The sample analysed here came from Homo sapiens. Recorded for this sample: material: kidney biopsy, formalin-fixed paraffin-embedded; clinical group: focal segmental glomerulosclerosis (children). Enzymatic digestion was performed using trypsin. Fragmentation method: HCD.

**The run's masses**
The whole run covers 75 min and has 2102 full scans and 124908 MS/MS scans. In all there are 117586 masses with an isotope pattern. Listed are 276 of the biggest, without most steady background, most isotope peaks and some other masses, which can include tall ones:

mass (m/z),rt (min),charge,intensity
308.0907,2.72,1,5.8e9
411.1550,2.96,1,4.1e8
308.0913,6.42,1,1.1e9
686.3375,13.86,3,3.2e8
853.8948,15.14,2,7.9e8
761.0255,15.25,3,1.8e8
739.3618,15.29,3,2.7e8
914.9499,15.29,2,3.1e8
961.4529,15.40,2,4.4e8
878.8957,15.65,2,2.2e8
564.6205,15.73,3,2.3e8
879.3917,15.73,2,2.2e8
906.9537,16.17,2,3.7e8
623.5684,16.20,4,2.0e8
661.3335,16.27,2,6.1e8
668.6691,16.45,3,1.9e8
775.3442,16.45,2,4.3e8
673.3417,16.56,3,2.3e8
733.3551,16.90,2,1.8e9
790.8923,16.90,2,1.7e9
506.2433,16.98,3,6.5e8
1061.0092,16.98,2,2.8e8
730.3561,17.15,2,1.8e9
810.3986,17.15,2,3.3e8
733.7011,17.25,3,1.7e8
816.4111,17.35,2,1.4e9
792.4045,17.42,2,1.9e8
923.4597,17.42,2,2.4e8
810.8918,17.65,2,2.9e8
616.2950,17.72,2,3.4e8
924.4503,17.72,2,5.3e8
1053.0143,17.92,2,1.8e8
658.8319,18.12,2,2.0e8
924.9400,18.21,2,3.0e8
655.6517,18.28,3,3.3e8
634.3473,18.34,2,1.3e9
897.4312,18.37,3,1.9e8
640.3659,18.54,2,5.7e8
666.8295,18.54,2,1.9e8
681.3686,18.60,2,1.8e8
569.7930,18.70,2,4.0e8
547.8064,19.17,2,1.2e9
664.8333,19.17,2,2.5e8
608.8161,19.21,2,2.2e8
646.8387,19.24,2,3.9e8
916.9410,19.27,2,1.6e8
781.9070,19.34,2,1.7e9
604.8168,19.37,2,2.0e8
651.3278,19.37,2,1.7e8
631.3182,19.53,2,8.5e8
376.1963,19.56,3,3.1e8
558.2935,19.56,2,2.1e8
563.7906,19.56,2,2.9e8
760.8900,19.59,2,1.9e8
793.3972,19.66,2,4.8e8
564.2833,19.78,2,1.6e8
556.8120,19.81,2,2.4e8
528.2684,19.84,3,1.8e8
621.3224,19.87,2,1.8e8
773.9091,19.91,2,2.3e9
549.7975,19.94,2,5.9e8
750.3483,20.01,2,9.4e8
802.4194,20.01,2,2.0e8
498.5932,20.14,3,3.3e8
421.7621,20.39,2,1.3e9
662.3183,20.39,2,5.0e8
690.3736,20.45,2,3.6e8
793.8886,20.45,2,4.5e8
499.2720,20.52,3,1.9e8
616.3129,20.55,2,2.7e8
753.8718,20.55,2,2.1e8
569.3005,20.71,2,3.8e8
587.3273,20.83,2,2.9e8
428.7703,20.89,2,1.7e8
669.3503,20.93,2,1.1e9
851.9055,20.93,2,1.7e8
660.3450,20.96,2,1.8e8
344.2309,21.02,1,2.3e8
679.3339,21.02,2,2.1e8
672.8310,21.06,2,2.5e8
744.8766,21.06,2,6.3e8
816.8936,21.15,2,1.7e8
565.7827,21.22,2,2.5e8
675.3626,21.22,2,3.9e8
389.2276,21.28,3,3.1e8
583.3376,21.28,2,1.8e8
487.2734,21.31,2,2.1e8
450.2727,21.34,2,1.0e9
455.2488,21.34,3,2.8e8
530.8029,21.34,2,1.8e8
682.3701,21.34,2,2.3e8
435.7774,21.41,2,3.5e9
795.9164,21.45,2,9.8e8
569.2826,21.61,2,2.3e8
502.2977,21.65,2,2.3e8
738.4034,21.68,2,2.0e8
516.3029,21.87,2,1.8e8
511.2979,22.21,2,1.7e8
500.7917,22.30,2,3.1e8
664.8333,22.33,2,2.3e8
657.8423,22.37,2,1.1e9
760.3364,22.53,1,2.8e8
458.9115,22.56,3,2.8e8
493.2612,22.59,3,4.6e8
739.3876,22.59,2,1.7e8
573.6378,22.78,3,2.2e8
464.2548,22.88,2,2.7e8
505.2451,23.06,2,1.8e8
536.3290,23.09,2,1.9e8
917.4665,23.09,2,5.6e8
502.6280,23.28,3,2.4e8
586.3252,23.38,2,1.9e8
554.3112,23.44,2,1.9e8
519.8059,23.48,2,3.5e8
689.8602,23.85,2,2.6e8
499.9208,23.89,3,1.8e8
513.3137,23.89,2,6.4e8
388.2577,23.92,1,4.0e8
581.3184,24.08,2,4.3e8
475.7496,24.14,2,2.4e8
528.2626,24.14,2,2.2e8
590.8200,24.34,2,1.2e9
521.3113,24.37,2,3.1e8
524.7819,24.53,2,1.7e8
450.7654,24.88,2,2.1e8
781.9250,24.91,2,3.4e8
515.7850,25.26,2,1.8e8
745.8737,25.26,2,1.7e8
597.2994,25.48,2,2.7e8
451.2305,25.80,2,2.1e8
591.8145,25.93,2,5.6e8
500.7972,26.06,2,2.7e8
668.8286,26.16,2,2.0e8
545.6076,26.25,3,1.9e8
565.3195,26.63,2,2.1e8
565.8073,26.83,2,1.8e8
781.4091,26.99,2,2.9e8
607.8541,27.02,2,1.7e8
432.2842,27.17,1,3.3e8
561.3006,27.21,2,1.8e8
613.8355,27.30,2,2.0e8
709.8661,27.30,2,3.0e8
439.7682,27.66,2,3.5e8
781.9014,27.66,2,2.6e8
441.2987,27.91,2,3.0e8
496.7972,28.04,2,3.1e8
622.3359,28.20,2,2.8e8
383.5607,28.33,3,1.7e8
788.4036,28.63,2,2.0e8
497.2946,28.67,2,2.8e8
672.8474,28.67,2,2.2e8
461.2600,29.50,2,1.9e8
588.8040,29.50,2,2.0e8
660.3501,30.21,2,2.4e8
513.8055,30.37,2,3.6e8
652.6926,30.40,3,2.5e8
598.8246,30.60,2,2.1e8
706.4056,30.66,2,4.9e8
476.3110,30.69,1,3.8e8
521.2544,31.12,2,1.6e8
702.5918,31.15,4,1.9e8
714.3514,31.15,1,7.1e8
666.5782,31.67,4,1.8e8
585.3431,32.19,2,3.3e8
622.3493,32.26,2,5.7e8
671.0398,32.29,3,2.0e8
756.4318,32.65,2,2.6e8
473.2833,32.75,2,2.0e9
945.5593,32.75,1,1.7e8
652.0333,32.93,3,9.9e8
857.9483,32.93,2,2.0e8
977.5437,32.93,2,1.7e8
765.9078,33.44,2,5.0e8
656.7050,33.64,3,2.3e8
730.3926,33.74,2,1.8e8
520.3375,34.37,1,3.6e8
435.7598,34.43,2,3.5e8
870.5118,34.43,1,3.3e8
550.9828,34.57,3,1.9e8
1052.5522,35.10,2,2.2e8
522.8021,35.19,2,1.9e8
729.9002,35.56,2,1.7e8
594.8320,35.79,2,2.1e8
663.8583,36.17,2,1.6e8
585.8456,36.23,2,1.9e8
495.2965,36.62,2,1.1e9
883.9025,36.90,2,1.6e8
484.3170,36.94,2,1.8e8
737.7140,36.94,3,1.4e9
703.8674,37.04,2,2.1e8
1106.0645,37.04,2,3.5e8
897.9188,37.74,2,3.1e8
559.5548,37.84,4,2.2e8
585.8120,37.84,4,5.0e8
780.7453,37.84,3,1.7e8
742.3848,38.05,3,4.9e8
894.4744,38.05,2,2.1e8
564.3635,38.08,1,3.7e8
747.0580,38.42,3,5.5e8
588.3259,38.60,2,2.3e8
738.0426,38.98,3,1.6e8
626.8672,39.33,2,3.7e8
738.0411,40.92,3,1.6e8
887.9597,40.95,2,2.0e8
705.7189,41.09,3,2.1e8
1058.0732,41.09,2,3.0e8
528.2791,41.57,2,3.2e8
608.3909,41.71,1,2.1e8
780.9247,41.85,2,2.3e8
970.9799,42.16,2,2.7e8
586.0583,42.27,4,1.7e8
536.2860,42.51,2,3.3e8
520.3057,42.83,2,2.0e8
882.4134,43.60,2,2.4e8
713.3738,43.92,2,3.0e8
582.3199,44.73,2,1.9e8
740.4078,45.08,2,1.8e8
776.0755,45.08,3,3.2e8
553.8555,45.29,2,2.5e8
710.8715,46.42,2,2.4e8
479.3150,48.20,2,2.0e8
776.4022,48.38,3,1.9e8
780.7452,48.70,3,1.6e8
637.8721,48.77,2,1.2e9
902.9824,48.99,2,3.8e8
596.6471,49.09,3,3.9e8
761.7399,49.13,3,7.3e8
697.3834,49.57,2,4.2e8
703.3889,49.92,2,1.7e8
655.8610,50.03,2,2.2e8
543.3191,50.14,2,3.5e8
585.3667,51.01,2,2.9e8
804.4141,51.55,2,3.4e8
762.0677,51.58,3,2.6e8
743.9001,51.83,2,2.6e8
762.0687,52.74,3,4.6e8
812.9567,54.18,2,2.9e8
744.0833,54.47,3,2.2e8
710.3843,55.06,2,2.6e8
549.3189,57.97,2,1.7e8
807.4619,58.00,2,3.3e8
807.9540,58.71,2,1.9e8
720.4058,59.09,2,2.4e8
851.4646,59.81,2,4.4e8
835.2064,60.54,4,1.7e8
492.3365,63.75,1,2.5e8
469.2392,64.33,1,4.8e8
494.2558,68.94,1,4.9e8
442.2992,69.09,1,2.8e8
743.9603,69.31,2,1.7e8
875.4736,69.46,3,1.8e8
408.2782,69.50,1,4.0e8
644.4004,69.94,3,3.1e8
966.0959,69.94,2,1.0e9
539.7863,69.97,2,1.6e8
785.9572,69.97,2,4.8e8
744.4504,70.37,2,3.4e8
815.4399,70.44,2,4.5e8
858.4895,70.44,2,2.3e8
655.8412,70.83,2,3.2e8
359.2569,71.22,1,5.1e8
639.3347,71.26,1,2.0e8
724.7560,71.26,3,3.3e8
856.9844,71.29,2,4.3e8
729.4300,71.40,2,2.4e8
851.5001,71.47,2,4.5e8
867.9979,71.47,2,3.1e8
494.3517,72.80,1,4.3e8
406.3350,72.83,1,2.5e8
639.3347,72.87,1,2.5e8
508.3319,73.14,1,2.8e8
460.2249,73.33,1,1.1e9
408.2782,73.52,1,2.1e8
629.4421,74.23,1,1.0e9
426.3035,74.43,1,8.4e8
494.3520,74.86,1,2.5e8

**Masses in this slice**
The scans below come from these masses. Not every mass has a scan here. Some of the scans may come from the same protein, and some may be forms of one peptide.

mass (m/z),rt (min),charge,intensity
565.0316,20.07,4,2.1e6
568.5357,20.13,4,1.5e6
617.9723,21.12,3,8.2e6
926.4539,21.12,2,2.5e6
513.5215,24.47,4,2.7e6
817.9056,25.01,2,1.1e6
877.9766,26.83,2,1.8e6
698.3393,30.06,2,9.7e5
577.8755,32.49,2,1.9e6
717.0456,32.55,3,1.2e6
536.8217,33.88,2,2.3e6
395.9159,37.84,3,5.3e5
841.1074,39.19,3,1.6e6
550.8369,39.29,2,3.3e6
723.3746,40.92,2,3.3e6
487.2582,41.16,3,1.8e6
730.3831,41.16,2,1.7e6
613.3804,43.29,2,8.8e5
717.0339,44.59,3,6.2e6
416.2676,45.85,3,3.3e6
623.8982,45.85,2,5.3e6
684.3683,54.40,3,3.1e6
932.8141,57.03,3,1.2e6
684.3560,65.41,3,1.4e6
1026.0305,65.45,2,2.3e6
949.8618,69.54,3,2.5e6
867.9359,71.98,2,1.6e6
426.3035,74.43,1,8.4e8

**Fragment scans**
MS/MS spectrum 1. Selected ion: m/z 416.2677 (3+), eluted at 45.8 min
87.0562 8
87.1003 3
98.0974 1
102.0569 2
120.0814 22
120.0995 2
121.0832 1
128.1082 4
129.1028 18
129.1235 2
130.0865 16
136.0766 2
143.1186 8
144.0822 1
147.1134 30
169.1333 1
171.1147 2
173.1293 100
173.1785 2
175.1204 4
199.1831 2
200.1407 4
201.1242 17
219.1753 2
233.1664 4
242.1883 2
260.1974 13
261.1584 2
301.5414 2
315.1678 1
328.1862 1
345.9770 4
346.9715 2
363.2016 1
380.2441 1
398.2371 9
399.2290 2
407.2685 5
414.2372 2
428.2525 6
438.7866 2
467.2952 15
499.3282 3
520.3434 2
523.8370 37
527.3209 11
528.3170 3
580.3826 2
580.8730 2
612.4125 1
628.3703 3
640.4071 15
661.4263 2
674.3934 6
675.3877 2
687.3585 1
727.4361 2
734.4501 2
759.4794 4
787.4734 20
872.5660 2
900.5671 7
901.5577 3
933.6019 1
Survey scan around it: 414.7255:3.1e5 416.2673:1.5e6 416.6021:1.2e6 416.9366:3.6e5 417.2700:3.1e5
Likeliest peptide: SLLGK[+14.0157]DVLFLK
How sure: 85%
Could also be: SLLGKD[+14.0157]VLFLK, 5%
Protein: Phosphoglycerate kinase 1 (PGK1, P00558) (or a close relative)
Assignments for the leading candidate:
mz,ion
147.1134,y1
260.1974,y2
407.2685,y3
734.4501,y6
438.7866,y7²⁺
467.2952,y8²⁺
523.8370,y9²⁺
580.3826,y10²⁺
201.1242,b2
628.3703,b6
727.4361,b7
129.1028,y1-H2O
130.0865,y1-NH3
242.1883,y2-H2O
173.1293,a2
143.1186,internal LG-CO
171.1147,internal LG
200.1407,internal GK[+14.0157]
315.1678,internal GK[+14.0157]D
328.1862,internal DVL
414.2372,internal GK[+14.0157]DV
428.2525,internal LGK[+14.0157]D
120.0814,imm(F)
121.0832,imm(F) 13C

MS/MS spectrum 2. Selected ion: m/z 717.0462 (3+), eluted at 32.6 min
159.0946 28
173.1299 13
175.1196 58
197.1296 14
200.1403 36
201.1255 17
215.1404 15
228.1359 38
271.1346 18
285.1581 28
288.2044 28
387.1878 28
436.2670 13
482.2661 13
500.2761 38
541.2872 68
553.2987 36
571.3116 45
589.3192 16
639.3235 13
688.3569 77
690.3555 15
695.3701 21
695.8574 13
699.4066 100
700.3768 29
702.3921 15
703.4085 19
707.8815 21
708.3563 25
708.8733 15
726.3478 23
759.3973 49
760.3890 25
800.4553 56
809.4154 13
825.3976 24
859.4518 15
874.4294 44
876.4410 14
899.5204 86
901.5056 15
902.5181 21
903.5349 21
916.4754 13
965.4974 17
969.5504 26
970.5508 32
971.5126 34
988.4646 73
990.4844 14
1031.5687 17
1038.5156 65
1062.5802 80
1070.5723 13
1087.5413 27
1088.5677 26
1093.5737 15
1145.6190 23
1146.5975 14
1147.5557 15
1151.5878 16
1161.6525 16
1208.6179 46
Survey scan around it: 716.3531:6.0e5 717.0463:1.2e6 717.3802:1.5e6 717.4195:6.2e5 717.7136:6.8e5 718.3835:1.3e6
Likeliest peptide: unknown

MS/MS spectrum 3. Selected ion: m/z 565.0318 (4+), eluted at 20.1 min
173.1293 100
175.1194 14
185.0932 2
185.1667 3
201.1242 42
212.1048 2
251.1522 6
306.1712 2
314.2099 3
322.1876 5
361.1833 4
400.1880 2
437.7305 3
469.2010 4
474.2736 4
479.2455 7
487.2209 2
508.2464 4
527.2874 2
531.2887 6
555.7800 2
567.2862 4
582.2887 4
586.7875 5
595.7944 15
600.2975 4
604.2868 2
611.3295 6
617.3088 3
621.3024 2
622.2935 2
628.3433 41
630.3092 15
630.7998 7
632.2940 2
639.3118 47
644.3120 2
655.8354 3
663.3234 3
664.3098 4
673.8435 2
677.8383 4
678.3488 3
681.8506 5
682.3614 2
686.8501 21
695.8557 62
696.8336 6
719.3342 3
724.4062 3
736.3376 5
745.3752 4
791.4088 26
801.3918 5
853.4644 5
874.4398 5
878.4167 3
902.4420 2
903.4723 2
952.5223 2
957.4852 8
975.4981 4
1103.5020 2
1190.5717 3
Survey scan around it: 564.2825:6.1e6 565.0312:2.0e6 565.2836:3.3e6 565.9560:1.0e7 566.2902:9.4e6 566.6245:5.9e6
Likeliest peptide: KGEGYSNPNEGATVEIHLEGR
How sure: 90%
Protein: Peptidyl-prolyl cis-trans isomerase FKBP5 (FKBP5, Q13451)
Assignments:
mz,ion
175.1194,y1
361.1833,y3
474.2736,y4
611.3295,y5
306.1712,y5²⁺
724.4062,y6
853.4644,y7
952.5223,y8
527.2874,y9²⁺
655.8354,y12²⁺
622.2935,b6
736.3376,b7

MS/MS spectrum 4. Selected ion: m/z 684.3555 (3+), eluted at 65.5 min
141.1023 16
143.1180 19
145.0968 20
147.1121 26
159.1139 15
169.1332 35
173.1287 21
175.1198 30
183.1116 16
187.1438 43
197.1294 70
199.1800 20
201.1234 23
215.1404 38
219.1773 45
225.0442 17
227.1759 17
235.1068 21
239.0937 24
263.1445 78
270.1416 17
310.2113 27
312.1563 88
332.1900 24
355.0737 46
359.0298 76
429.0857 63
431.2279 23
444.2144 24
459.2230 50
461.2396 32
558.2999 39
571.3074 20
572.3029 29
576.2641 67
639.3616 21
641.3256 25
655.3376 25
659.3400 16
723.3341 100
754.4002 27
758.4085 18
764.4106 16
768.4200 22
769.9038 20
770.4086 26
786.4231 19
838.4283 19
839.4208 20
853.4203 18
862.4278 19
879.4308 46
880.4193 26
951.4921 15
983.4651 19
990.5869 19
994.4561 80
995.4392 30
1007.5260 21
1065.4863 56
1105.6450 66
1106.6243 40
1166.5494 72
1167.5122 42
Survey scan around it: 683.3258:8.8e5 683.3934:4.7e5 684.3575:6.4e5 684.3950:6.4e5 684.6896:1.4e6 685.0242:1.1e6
Likeliest peptide: ITLPVDFVTADK[+27.9949]FDENAK
How sure: 90%
Protein: Phosphoglycerate kinase 1 (PGK1, P00558)
Assignments:
mz,ion
147.1121,y1
332.1900,y3
461.2396,y4
576.2641,y5
723.3341,y6
879.4308,y7
994.4561,y8
1065.4863,y9
1166.5494,y10
862.4278,y15²⁺
215.1404,b2
639.3616,b6
201.1234,y2-NH3
444.2144,y4-NH3
853.4203,y15-H2O²⁺
197.1294,b2-H2O
310.2113,b3-H2O
768.4200,b7-H2O
187.1438,a2
312.1563,internal PVD
459.2230,internal PVDF
659.3400,internal PVDFVT

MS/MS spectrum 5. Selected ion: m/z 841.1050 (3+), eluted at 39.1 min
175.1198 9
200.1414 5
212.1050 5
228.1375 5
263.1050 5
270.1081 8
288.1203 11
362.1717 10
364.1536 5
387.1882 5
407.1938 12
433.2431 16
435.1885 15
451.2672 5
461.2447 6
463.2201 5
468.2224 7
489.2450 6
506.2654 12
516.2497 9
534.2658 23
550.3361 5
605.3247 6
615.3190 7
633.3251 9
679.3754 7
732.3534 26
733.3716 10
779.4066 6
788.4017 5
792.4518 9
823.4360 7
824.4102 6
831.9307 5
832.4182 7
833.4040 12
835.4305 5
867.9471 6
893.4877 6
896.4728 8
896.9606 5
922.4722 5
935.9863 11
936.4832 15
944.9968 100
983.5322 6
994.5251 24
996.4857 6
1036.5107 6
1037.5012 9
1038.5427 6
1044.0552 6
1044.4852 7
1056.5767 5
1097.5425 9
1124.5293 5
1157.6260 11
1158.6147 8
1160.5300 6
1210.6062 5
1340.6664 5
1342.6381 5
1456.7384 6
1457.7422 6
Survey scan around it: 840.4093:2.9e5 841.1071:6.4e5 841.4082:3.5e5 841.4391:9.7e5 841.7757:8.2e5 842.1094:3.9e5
Likeliest peptide: ATDFVVPGPGK[+14.0157]VEITYTPSDGTQK
How sure: 30%
Could also be: ATDFVVPGPGKVE[+14.0157]ITYTPSDGTQK, 10%
Protein: Isocitrate dehydrogenase [NADP] cytoplasmic (IDH1, O75874), if the peptide is right
Assignments for the leading candidate:
mz,ion
433.2431,y4
732.3534,y7
833.4040,y8
1210.6062,y11
867.9471,y16²⁺
896.4728,y17²⁺
944.9968,y18²⁺
994.5251,y19²⁺
1044.0552,y20²⁺
288.1203,b3
435.1885,b4
534.2658,b5
633.3251,b6
935.9863,y18-H2O²⁺
936.4832,y18-NH3²⁺
270.1081,b3-H2O
516.2497,b5-H2O
615.3190,b6-H2O
1036.5107,b20-NH3²⁺
407.1938,a4
506.2654,a5
835.4305,precursor-NH3³⁺
200.1414,internal GK[+14.0157]
212.1050,internal GPG
263.1050,internal DF
362.1717,internal DFV
364.1536,internal TDF
451.2672,internal PGPGK[+14.0157]
461.2447,internal DFVV
463.2201,internal TDFV
550.3361,internal PGPGK[+14.0157]V

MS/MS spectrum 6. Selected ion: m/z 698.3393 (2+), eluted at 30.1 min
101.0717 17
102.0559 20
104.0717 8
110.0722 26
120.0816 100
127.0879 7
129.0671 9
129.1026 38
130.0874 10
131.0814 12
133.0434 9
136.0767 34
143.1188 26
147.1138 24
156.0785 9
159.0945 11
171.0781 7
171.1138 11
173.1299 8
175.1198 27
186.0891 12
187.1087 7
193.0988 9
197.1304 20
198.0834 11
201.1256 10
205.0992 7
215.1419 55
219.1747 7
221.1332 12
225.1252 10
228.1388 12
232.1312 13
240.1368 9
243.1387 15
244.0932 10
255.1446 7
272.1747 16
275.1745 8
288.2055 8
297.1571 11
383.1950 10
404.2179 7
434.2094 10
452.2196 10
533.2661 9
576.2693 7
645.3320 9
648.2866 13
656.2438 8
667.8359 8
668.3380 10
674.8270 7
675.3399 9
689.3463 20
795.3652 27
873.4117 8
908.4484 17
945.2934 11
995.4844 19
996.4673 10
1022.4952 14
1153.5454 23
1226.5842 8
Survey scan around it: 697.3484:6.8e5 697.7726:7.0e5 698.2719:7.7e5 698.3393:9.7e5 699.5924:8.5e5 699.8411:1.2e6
Likeliest peptide: EIGTSLFDEEGAK
How sure: 99%
Protein: Phosphoglycerate kinase 1 (PGK1, P00558)
Assignments:
mz,ion
147.1138,y1
275.1745,y3
404.2179,y4
533.2661,y5
648.2866,y6
795.3652,y7
908.4484,y8
995.4844,y9
1153.5454,y11
243.1387,b2
129.1026,y1-H2O
130.0874,y1-NH3
201.1256,y2-NH3
225.1252,b2-H2O
383.1950,b4-H2O
102.0559,a1
215.1419,a2
689.3463,precursor-H2O²⁺
120.0816,imm(F)

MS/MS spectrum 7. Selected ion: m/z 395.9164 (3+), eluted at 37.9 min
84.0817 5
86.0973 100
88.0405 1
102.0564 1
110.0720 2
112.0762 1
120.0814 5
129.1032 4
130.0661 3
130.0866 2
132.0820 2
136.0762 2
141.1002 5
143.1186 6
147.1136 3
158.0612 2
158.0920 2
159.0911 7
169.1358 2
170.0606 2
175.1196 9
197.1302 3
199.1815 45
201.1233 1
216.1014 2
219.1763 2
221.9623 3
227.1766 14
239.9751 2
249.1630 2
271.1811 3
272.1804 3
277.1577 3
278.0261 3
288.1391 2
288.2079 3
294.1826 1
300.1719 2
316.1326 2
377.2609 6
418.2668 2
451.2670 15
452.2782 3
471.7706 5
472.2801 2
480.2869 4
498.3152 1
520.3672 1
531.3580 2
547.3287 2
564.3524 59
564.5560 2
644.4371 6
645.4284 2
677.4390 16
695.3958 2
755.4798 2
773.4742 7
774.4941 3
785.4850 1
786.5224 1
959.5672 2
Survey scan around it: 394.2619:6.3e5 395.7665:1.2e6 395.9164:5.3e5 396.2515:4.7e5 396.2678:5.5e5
Likeliest peptide: IIWELIK[+14.0157]EK
How sure: 70%
Could also be: IIWELIKE[+14.0157]K, 20%
Protein: Isocitrate dehydrogenase [NADP] cytoplasmic (IDH1, O75874)
Assignments for the leading candidate:
mz,ion
147.1136,y1
418.2668,y3
531.3580,y4
644.4371,y5
773.4742,y6
959.5672,y7
480.2869,y7²⁺
227.1766,b2
129.1032,y1-H2O
130.0866,y1-NH3
130.0661,y2-NH3²⁺
201.1233,y3-NH3²⁺
755.4798,y6-H2O
471.7706,y7-NH3²⁺
199.1815,a2
300.1719,internal IW
316.1326,internal WE
84.0817,imm(K-NH3)
86.0973,imm(L/I)
102.0564,imm(E)
159.0911,imm(W)

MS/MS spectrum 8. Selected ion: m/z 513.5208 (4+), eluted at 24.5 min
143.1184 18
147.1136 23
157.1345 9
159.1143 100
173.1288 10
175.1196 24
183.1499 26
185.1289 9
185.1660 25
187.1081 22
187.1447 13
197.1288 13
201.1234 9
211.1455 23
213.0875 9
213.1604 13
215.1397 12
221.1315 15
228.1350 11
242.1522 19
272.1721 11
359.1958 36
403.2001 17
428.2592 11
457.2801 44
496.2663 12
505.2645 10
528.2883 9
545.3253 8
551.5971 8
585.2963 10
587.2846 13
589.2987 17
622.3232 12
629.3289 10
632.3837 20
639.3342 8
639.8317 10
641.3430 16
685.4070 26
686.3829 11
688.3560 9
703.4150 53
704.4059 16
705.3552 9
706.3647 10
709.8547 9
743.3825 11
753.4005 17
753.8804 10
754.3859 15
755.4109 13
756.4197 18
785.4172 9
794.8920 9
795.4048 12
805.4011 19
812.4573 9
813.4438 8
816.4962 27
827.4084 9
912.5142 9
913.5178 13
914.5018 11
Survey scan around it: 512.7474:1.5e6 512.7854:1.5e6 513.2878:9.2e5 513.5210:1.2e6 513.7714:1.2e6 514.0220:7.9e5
Likeliest peptide: SVVLM[+15.9949]SHLGRPDGVPMPDK
How sure: 99%
Protein: Phosphoglycerate kinase 1 (PGK1, P00558)
Assignments:
mz,ion
147.1136,y1
359.1958,y3
587.2846,y5
743.3825,y7
641.3430,y12²⁺
709.8547,y13²⁺
551.5971,y15³⁺
589.2987,y16³⁺
622.3232,y17³⁺
187.1081,b2
528.2883,b5-H2O
159.1143,a2

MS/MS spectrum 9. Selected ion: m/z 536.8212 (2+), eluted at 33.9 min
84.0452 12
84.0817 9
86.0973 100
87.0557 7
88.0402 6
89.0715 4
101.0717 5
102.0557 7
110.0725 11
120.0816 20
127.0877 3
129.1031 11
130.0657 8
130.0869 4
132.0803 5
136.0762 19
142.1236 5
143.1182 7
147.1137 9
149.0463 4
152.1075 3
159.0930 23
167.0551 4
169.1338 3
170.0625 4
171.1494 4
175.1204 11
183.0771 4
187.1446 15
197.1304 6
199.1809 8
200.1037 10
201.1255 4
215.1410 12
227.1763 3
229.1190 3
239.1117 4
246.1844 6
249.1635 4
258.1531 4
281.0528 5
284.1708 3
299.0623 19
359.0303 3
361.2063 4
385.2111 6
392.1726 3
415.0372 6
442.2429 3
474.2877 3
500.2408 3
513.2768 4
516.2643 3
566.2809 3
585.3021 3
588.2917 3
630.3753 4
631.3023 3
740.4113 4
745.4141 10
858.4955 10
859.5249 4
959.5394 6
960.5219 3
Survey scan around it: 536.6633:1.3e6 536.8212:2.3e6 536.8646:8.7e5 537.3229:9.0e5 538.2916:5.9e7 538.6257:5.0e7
Likeliest peptide: LTLDK[+27.9949]LDVK
How sure: 90%
Protein: Phosphoglycerate kinase 1 (PGK1, P00558)
Assignments:
mz,ion
147.1137,y1
246.1844,y2
361.2063,y3
474.2877,y4
630.3753,y5
745.4141,y6
858.4955,y7
959.5394,y8
215.1410,b2
129.1031,y1-H2O
130.0869,y1-NH3
197.1304,b2-H2O
187.1446,a2
385.2111,internal LDK[+27.9949]
84.0817,imm(K-NH3)
86.0973,imm(L/I)
88.0402,imm(D)

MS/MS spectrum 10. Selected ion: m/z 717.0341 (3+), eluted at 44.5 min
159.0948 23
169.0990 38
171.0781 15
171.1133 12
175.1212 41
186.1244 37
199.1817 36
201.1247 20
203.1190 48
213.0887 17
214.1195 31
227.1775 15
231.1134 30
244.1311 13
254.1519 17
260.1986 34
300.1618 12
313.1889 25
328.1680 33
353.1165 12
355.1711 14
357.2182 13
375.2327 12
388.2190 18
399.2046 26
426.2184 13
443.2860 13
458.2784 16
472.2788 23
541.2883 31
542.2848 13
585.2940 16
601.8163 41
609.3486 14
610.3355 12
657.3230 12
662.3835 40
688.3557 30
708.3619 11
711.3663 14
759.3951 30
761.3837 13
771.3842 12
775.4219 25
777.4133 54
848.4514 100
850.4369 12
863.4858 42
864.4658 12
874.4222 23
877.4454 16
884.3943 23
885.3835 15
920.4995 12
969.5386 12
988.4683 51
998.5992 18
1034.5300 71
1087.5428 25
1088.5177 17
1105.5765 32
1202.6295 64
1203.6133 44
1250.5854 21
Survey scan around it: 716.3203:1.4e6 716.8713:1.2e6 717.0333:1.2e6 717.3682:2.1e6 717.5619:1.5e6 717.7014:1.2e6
Likeliest peptide: ASLSK[+27.9949]LGDVYVNDAFGTAHR
How sure: 20%
Could also be: [+27.9949]-ASLSKLGDVYVNDAFGTAHR, 20%
Protein: Phosphoglycerate kinase 1 (PGK1, P00558) (or a close relative), if the peptide is right
Assignments for the leading candidate:
mz,ion
175.1212,y1
541.2883,y5
688.3557,y6
759.3951,y7
874.4222,y8
988.4683,y9
1087.5428,y10
1250.5854,y11
254.1519,b3-H2O
711.3663,precursor-NH3³⁺

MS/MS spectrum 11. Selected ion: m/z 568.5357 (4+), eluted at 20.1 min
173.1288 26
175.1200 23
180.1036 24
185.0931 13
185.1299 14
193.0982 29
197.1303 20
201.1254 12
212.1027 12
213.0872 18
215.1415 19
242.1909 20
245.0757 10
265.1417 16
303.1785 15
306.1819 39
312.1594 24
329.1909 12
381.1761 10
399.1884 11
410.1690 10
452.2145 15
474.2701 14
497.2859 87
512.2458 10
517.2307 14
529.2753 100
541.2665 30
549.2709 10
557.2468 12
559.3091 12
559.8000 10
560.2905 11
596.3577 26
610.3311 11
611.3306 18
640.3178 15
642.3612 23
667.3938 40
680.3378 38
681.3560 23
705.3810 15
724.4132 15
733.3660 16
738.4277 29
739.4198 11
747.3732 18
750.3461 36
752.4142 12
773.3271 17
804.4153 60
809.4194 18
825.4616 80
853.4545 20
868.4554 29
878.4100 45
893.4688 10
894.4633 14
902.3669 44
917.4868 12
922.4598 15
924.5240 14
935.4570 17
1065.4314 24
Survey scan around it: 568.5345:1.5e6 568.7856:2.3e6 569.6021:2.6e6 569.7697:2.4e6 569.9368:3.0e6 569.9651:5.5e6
Likeliest peptide: K[+14.0157]GEGYSNPNEGATVEIHLEGR
How sure: 30%
Could also be: KGE[+14.0157]GYSNPNEGATVEIHLEGR, 10%
Protein: Peptidyl-prolyl cis-trans isomerase FKBP5 (FKBP5, Q13451), if the peptide is right
Assignments for the leading candidate:
mz,ion
175.1200,y1
474.2701,y4
611.3306,y5
724.4132,y6
853.4545,y7
549.2709,b5
750.3461,b7
312.1594,b3-NH3
185.0931,b4-NH3²⁺

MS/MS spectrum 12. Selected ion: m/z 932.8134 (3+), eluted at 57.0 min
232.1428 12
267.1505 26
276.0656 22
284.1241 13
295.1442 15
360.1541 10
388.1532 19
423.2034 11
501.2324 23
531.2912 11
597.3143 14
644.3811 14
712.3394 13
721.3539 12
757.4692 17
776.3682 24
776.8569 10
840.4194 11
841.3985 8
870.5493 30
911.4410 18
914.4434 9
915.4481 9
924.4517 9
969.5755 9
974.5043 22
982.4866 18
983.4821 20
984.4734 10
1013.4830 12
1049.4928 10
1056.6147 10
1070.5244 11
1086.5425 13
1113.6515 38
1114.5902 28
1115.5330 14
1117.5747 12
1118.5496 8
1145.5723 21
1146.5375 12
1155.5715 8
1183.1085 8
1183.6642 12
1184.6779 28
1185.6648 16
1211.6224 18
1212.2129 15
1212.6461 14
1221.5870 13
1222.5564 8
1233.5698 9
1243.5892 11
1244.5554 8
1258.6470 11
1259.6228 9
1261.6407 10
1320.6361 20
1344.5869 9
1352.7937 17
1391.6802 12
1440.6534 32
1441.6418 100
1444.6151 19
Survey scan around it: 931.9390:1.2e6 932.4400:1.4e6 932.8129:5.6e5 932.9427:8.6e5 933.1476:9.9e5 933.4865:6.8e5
Likeliest peptide: DC[+57.0215]VGPEVEK[+14.0157]AC[+57.0215]ANPAAGSVILLENLR
How sure: 20%
Could also be: DC[+57.0215]VGPE[+14.0157]VEKAC[+57.0215]ANPAAGSVILLENLR, 5%; DC[+57.0215]VGPEVE[+14.0157]KAC[+57.0215]ANPAAGSVILLENLR, 5%
Protein: Phosphoglycerate kinase 1 (PGK1, P00558), if the peptide is right
Assignments for the leading candidate:
mz,ion
531.2912,y4
644.3811,y5
757.4692,y6
870.5493,y7
1113.6515,y10
1184.6779,y11
1352.7937,y13
1183.1085,y22²⁺
1211.6224,y23²⁺
276.0656,b2
1444.6151,b13
284.1241,internal GPE

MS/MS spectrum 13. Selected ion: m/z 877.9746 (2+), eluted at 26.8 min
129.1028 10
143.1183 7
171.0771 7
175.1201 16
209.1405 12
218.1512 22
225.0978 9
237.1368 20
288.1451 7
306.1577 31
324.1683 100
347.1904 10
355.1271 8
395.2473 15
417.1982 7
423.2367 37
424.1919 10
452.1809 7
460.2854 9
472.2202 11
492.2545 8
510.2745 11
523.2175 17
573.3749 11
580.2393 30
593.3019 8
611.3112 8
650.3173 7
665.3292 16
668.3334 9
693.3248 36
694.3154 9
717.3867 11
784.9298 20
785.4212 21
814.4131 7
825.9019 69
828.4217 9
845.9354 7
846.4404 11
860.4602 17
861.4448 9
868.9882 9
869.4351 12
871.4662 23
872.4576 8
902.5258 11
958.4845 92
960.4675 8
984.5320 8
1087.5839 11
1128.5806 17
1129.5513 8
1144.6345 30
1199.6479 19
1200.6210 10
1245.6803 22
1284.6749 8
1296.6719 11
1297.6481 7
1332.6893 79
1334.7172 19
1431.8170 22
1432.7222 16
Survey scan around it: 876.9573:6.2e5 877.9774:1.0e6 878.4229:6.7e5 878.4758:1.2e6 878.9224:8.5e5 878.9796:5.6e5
Likeliest peptide: VSHVSTGGGASLELLEGK[+14.0157]
How sure: 80%
Protein: Phosphoglycerate kinase 1 (PGK1, P00558) (or a close relative), if the peptide is right
Assignments:
mz,ion
218.1512,y2
347.1904,y3
460.2854,y4
573.3749,y5
902.5258,y8
1087.5839,y11
1144.6345,y12
1245.6803,y13
1332.6893,y14
784.9298,y16²⁺
828.4217,y17²⁺
324.1683,b3
423.2367,b4
510.2745,b5
611.3112,b6
668.3334,b7
143.1183,y1-H2O
306.1577,b3-H2O
492.2545,b5-H2O
593.3019,b6-H2O
650.3173,b7-H2O

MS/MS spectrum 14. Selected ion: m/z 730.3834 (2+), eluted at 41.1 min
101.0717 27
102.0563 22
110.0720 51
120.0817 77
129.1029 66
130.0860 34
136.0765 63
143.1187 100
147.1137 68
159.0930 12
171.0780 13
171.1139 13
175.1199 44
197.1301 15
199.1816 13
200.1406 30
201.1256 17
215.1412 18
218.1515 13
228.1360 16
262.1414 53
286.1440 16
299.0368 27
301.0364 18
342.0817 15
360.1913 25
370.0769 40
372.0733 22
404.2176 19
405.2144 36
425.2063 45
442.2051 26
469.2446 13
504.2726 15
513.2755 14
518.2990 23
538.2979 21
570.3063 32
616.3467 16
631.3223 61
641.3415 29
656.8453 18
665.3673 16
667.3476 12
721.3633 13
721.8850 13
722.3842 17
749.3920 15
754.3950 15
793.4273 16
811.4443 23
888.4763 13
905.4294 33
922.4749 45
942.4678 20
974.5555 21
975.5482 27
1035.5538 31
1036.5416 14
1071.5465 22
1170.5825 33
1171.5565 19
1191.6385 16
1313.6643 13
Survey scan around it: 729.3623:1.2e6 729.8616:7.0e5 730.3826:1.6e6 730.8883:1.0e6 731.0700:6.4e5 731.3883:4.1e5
Likeliest peptide: FK[+14.0157]DIFQEIYDK
How sure: 90%
Protein: Isocitrate dehydrogenase [NADP] cytoplasmic (IDH1, O75874)
Assignments:
mz,ion
147.1137,y1
262.1414,y2
425.2063,y3
538.2979,y4
942.4678,y7
1170.5825,y9
656.8453,y10²⁺
405.2144,b3
518.2990,b4
665.3673,b5
793.4273,b6
922.4749,b7
1035.5538,b8
1313.6643,b10
129.1029,y1-H2O
130.0860,y1-NH3
905.4294,b7-NH3
721.3633,precursor-H2O²⁺
101.0717,imm(Q)
102.0563,imm(E)
120.0817,imm(F)
136.0765,imm(Y)

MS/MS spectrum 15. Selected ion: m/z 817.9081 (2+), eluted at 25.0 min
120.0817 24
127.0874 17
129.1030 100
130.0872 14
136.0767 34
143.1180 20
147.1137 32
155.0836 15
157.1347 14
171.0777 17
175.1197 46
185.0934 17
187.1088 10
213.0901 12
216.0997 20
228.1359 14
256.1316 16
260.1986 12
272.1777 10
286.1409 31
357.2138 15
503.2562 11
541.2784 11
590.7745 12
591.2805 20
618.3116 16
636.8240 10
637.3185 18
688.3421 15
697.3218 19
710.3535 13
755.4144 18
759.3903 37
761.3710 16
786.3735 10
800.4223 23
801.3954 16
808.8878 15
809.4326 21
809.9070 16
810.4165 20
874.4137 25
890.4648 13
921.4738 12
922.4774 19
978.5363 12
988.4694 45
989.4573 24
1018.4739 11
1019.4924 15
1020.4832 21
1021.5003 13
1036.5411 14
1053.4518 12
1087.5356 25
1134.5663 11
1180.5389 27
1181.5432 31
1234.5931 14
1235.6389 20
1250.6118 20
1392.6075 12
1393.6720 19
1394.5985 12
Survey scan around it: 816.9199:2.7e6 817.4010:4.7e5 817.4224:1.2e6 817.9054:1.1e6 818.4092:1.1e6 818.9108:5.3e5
Likeliest peptide: LGDVYVNDAFGTAHR
How sure: 99%
Protein: Phosphoglycerate kinase 1 (PGK1, P00558) (or a close relative)
Assignments:
mz,ion
175.1197,y1
541.2784,y5
688.3421,y6
759.3903,y7
874.4137,y8
988.4694,y9
1087.5356,y10
1250.6118,y11
286.1409,b3
761.3710,b7
1234.5931,b12-H2O
143.1180,a2
808.8878,precursor-H2O²⁺
120.0817,imm(F)
136.0767,imm(Y)

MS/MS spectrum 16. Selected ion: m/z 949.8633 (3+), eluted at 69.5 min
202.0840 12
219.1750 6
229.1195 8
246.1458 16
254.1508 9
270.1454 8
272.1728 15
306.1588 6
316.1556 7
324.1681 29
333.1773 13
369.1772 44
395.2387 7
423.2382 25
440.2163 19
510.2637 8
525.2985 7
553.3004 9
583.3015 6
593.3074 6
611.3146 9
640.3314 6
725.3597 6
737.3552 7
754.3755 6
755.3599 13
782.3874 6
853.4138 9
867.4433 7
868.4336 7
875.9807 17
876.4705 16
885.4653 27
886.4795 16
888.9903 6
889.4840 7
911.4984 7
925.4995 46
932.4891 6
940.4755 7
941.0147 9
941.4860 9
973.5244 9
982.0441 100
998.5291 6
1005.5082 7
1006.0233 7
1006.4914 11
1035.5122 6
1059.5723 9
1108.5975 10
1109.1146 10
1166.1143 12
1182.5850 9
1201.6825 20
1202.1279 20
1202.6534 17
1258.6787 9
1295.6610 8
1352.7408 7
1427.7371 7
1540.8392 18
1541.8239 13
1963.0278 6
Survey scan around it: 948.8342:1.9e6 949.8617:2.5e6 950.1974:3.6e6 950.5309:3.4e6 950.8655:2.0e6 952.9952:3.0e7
Likeliest peptide: VSHVSTGGGASLELLE[+14.0157]GK[+14.0157]VLPGVDALSNI
How sure: 85%
Protein: Phosphoglycerate kinase 1 (PGK1, P00558)
Assignments:
mz,ion
246.1458,y2
333.1773,y3
885.4653,y9
324.1681,b3
423.2382,b4
510.2637,b5
611.3146,b6
306.1588,b6²⁺
725.3597,b8
782.3874,b9
853.4138,b10
1182.5850,b13
1295.6610,b14
875.9807,b18²⁺
925.4995,b19²⁺
982.0441,b20²⁺
1108.5975,b23²⁺
1166.1143,b24²⁺
229.1195,y2-NH3
316.1556,y3-NH3
867.4433,y9-H2O
868.4336,y9-NH3
889.4840,y17-NH3²⁺
593.3074,b6-H2O
1035.5122,b12-H2O
973.5244,b20-NH3²⁺
395.2387,a4
202.0840,internal SN
254.1508,internal PGV
369.1772,internal PGVD
440.2163,internal PGVDA
553.3004,internal PGVDAL

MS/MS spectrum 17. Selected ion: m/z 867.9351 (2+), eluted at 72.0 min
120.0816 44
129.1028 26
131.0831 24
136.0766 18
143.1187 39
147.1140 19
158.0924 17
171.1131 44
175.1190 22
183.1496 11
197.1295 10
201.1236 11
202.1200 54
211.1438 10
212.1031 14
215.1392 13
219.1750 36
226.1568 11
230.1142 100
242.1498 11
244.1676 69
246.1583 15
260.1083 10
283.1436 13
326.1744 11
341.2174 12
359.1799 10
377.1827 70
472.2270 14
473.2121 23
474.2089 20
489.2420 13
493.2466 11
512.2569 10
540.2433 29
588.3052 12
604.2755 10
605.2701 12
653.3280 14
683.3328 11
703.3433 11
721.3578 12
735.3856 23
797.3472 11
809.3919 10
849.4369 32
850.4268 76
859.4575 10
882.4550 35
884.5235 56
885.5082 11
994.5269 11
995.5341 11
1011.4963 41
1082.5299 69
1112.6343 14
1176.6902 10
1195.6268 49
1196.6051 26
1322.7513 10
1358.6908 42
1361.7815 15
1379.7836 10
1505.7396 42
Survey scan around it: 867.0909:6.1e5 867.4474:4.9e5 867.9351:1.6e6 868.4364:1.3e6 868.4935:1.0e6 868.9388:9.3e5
Likeliest peptide: [+57.0215]-TAFYLAEFFVNEAR
How sure: 70%
Protein: Gamma-glutamyl hydrolase (GGH, Q92820), if the peptide is right
Assignments:
mz,ion
175.1190,y1
246.1583,y2
489.2420,y4
588.3052,y5
735.3856,y6
882.4550,y7
1011.4963,y8
1082.5299,y9
1195.6268,y10
1358.6908,y11
1505.7396,y12
230.1142,b2
377.1827,b3
540.2433,b4
653.3280,b5
158.0924,y1-NH3
212.1031,b2-H2O
131.0831,a1
202.1200,a2
120.0816,imm(F)
136.0766,imm(Y)

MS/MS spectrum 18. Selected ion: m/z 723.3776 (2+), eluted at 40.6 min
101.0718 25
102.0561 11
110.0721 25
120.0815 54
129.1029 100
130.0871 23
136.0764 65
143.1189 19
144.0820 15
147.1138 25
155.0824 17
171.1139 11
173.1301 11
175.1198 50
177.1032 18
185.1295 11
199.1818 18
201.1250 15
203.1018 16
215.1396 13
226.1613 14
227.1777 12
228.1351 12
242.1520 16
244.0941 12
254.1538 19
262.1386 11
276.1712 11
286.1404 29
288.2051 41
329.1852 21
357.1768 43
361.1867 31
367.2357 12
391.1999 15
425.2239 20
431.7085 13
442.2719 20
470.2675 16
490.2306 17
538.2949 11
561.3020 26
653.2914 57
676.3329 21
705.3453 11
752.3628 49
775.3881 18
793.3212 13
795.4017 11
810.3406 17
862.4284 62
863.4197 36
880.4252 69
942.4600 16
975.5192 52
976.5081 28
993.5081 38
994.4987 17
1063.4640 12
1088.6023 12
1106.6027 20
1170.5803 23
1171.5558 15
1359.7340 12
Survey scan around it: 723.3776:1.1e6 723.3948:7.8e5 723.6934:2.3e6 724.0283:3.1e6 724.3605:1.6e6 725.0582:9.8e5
Relative to scan 14, the neutral mass is about 14.01 Da lighter. Recurring here: that scan's y1, y2, y4, y7 and y9. Shifted by that mass: that scan's b3 to 391.1999.
Likeliest peptide: FKDIFQEIYDK
How sure: 99%
Protein: Isocitrate dehydrogenase [NADP] cytoplasmic (IDH1, O75874)
Assignments:
mz,ion
147.1138,y1
262.1386,y2
538.2949,y4
795.4017,y6
942.4600,y7
1170.5803,y9
276.1712,b2
391.1999,b3
129.1029,y1-H2O
130.0871,y1-NH3
101.0718,imm(Q)
102.0561,imm(E)
120.0815,imm(F)
136.0764,imm(Y)

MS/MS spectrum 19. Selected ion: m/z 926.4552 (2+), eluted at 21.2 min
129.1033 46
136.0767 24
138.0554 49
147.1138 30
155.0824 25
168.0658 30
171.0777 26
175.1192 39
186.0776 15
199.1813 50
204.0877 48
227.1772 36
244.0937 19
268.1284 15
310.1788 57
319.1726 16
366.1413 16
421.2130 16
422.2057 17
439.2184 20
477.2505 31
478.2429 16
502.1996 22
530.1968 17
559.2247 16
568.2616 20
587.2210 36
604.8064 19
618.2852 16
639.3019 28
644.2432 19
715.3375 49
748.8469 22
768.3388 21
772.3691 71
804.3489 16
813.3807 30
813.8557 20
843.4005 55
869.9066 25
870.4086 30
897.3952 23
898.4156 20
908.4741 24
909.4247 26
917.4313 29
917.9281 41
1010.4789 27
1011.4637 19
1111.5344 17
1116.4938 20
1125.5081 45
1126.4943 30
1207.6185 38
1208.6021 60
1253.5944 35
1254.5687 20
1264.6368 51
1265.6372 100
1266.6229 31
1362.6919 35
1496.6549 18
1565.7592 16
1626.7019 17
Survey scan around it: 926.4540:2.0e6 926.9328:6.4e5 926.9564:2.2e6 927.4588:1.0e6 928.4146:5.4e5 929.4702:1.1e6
Likeliest peptide: ILENEKDLEEAEEYK
How sure: 99%
Protein: Tubulin-specific chaperone A (TBCA, O75347)
Assignments:
mz,ion
147.1138,y1
310.1788,y2
439.2184,y3
568.2616,y4
639.3019,y5
768.3388,y6
897.3952,y7
1010.4789,y8
1125.5081,y9
1253.5944,y10
1496.6549,y12
748.8469,y12²⁺
813.3807,y13²⁺
869.9066,y14²⁺
227.1772,b2
129.1033,y1-H2O
421.2130,y3-H2O
618.2852,y10-H2O²⁺
804.3489,y13-H2O²⁺
1266.6229,b11-H2O
199.1813,a2
917.4313,precursor-H2O²⁺
917.9281,precursor-NH3²⁺
136.0767,imm(Y)
870.4086,y14²⁺ 13C

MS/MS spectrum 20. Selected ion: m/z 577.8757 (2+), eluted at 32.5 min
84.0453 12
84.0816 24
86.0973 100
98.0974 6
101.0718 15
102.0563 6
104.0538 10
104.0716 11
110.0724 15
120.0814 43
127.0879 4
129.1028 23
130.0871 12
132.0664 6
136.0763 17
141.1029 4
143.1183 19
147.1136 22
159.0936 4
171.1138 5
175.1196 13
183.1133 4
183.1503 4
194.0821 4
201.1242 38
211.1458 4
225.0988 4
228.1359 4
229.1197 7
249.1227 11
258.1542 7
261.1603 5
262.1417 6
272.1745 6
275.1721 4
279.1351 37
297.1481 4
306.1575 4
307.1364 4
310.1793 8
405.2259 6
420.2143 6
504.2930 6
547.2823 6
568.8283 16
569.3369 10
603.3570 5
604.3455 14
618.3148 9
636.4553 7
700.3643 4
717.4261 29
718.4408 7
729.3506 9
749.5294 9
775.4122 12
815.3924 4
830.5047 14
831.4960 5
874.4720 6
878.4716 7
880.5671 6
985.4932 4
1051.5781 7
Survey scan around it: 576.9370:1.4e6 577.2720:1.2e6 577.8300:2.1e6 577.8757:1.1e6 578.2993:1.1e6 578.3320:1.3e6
Likeliest peptide: K[+14.0157]PIIGILMQK
How sure: 35%
Protein: Gamma-glutamyl hydrolase (GGH, Q92820), if the peptide is right
Assignments:
mz,ion
147.1136,y1
275.1721,y2
636.4553,b6
749.5294,b7
880.5671,b8
129.1028,y1-H2O
130.0871,y1-NH3
84.0453,imm(Q-NH3)
84.0816,imm(K-NH3)
86.0973,imm(L/I)
101.0718,imm(Q)
104.0538,imm(M)

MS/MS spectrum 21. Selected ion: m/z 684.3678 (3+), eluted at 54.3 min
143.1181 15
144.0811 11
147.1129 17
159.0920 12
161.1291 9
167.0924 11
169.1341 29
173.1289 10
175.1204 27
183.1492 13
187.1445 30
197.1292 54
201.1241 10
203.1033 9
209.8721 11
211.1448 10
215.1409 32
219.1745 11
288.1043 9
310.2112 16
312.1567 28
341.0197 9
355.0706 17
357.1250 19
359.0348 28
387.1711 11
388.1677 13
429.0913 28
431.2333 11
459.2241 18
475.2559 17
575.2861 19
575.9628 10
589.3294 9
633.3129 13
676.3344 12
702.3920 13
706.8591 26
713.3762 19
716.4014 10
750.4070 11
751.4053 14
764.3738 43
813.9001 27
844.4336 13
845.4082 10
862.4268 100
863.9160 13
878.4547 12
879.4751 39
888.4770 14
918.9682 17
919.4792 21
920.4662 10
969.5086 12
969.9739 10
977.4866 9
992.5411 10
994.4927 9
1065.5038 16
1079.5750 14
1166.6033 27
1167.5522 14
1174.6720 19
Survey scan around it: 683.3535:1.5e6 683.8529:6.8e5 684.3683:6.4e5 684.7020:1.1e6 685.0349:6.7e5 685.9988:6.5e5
Likeliest peptide: ITLPVDFVTADK[+14.0157]FDENAK[+14.0157]
How sure: 30%
Could also be: ITLPVDFVTADK[+14.0157]FDE[+14.0157]NAK, 25%; ITLPVDFVTAD[+14.0157]KFDENAK[+14.0157], 10%; ITLPVDFVTADKFD[+14.0157]ENAK[+14.0157], 10%
Protein: Phosphoglycerate kinase 1 (PGK1, P00558), if the peptide is right
Assignments for the leading candidate:
mz,ion
161.1291,y1
475.2559,y4
994.4927,y8
1065.5038,y9
633.3129,y11²⁺
706.8591,y12²⁺
764.3738,y13²⁺
813.9001,y14²⁺
862.4268,y15²⁺
918.9682,y16²⁺
969.5086,y17²⁺
215.1409,b2
143.1181,y1-H2O
431.2333,y7-H2O²⁺
575.2861,y10-NH3²⁺
197.1292,b2-H2O
310.2112,b3-H2O
844.4336,b15-H2O²⁺
187.1445,a2
312.1567,internal PVD
459.2241,internal PVDF

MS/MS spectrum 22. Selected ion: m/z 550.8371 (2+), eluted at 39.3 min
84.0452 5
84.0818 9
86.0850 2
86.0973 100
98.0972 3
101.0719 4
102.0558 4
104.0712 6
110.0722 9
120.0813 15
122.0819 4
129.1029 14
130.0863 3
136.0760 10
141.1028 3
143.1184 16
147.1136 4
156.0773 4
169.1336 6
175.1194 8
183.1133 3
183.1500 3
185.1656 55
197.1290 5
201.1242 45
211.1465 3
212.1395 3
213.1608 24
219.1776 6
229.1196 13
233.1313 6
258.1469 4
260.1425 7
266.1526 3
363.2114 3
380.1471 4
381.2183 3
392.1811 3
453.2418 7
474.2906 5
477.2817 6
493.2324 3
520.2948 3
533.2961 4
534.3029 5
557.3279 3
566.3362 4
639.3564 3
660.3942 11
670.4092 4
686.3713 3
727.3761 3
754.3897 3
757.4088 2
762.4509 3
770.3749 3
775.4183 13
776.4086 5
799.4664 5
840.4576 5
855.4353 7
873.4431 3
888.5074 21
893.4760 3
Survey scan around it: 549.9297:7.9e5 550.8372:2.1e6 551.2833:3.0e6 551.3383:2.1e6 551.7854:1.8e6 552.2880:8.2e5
Likeliest peptide: LVLDSVK[+14.0157]LEA
How sure: 25%
Could also be: LVLDSVKLE[+14.0157]A, 10%
Protein: Tubulin-specific chaperone A (TBCA, O75347), if the peptide is right
Assignments for the leading candidate:
mz,ion
474.2906,y4
660.3942,y6
775.4183,y7
888.5074,y8
213.1608,b2
757.4088,y7-H2O
185.1656,a2
201.1242,internal LD-CO
229.1196,internal LD
84.0452,imm(E-H2O)
86.0973,imm(L/I)
102.0558,imm(E)

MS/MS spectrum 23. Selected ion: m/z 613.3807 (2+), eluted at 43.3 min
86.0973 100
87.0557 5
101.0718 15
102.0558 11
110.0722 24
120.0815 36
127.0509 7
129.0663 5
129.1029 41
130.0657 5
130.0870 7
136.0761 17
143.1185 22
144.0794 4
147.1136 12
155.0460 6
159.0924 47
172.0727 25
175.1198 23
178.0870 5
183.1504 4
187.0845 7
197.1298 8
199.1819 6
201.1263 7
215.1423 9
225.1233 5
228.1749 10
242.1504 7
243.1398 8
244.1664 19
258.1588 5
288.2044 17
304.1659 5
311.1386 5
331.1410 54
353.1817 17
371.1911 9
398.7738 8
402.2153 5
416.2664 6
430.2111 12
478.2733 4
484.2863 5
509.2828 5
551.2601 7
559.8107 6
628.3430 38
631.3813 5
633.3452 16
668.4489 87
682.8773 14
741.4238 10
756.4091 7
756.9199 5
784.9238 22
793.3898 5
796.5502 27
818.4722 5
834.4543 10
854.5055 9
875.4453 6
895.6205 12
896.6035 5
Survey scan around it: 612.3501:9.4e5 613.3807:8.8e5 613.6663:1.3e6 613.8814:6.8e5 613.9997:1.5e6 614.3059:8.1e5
Likeliest peptide: SGWVKPIIIGR
How sure: 50%
Protein: Isocitrate dehydrogenase [NADP] cytoplasmic (IDH1, O75874), if the peptide is right
Assignments:
mz,ion
175.1198,y1
668.4489,y6
796.5502,y7
398.7738,y7²⁺
895.6205,y8
331.1410,b3
430.2111,b4
127.0509,b2-H2O
402.2153,a4
86.0973,imm(L/I)
159.0924,imm(W)

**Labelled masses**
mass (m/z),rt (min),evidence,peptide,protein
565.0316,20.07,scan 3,KGEGYSNPNEGATVEIHLEGR,FKBP5
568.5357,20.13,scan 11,K[+14.0157]GEGYSNPNEGATVEIHLEGR (only a guess),"FKBP5, if the peptide is right"
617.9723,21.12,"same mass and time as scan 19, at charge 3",ILENEKDLEEAEEYK,TBCA
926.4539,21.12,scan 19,ILENEKDLEEAEEYK,TBCA
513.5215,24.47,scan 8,SVVLM[+15.9949]SHLGRPDGVPMPDK,PGK1
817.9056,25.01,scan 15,LGDVYVNDAFGTAHR,PGK1 (or a close relative)
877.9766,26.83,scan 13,VSHVSTGGGASLELLEGK[+14.0157] (uncertain),"PGK1 (or a close relative), if the peptide is right"
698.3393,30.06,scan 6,EIGTSLFDEEGAK,PGK1
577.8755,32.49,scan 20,K[+14.0157]PIIGILMQK (only a guess),"GGH, if the peptide is right"
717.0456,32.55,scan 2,unlabelled,-
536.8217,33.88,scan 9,LTLDK[+27.9949]LDVK,PGK1
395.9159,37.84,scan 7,IIWELIK[+14.0157]EK (site uncertain),IDH1
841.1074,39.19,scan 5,ATDFVVPGPGK[+14.0157]VEITYTPSDGTQK (only a guess),"IDH1, if the peptide is right"
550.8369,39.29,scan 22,LVLDSVK[+14.0157]LEA (only a guess),"TBCA, if the peptide is right"
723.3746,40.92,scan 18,FKDIFQEIYDK,IDH1
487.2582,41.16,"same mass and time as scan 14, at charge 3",FK[+14.0157]DIFQEIYDK,IDH1
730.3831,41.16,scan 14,FK[+14.0157]DIFQEIYDK,IDH1
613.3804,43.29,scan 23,SGWVKPIIIGR (uncertain),"IDH1, if the peptide is right"
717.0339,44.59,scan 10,ASLSK[+27.9949]LGDVYVNDAFGTAHR (only a guess),"PGK1 (or a close relative), if the peptide is right"
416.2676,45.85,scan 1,SLLGK[+14.0157]DVLFLK (site uncertain),PGK1 (or a close relative)
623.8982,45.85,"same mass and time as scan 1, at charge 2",SLLGK[+14.0157]DVLFLK (site uncertain),PGK1 (or a close relative)
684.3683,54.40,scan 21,ITLPVDFVTADK[+14.0157]FDENAK[+14.0157] (only a guess),"PGK1, if the peptide is right"
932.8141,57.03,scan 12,DC[+57.0215]VGPEVEK[+14.0157]AC[+57.0215]ANPAAGSVILLENLR (only a guess),"PGK1, if the peptide is right"
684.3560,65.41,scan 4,ITLPVDFVTADK[+27.9949]FDENAK,PGK1
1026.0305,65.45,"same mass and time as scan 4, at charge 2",ITLPVDFVTADK[+27.9949]FDENAK,PGK1
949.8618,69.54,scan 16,VSHVSTGGGASLELLE[+14.0157]GK[+14.0157]VLPGVDALSNI,PGK1
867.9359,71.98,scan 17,[+57.0215]-TAFYLAEFFVNEAR (uncertain),"GGH, if the peptide is right"
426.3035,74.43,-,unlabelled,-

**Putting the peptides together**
- Scans 1, 4, 6, 8, 9, 15 and 16: 7 peptides of Phosphoglycerate kinase 1 (PGK1, P00558). These scans cover residues 7-15, 57-75, 87-97, 157-171, 252-264, 280-297 and 389-417 of its 417 residues. 2 of the peptides could also come from a close relative. Scans 10, 12, 13 and 21 may belong here too.
- Scans 7, 14 and 18: 2 peptides of Isocitrate dehydrogenase [NADP] cytoplasmic (IDH1, O75874). These scans cover residues 21-29 and 223-233 of its 414 residues. Scans 5 and 23 may belong here too.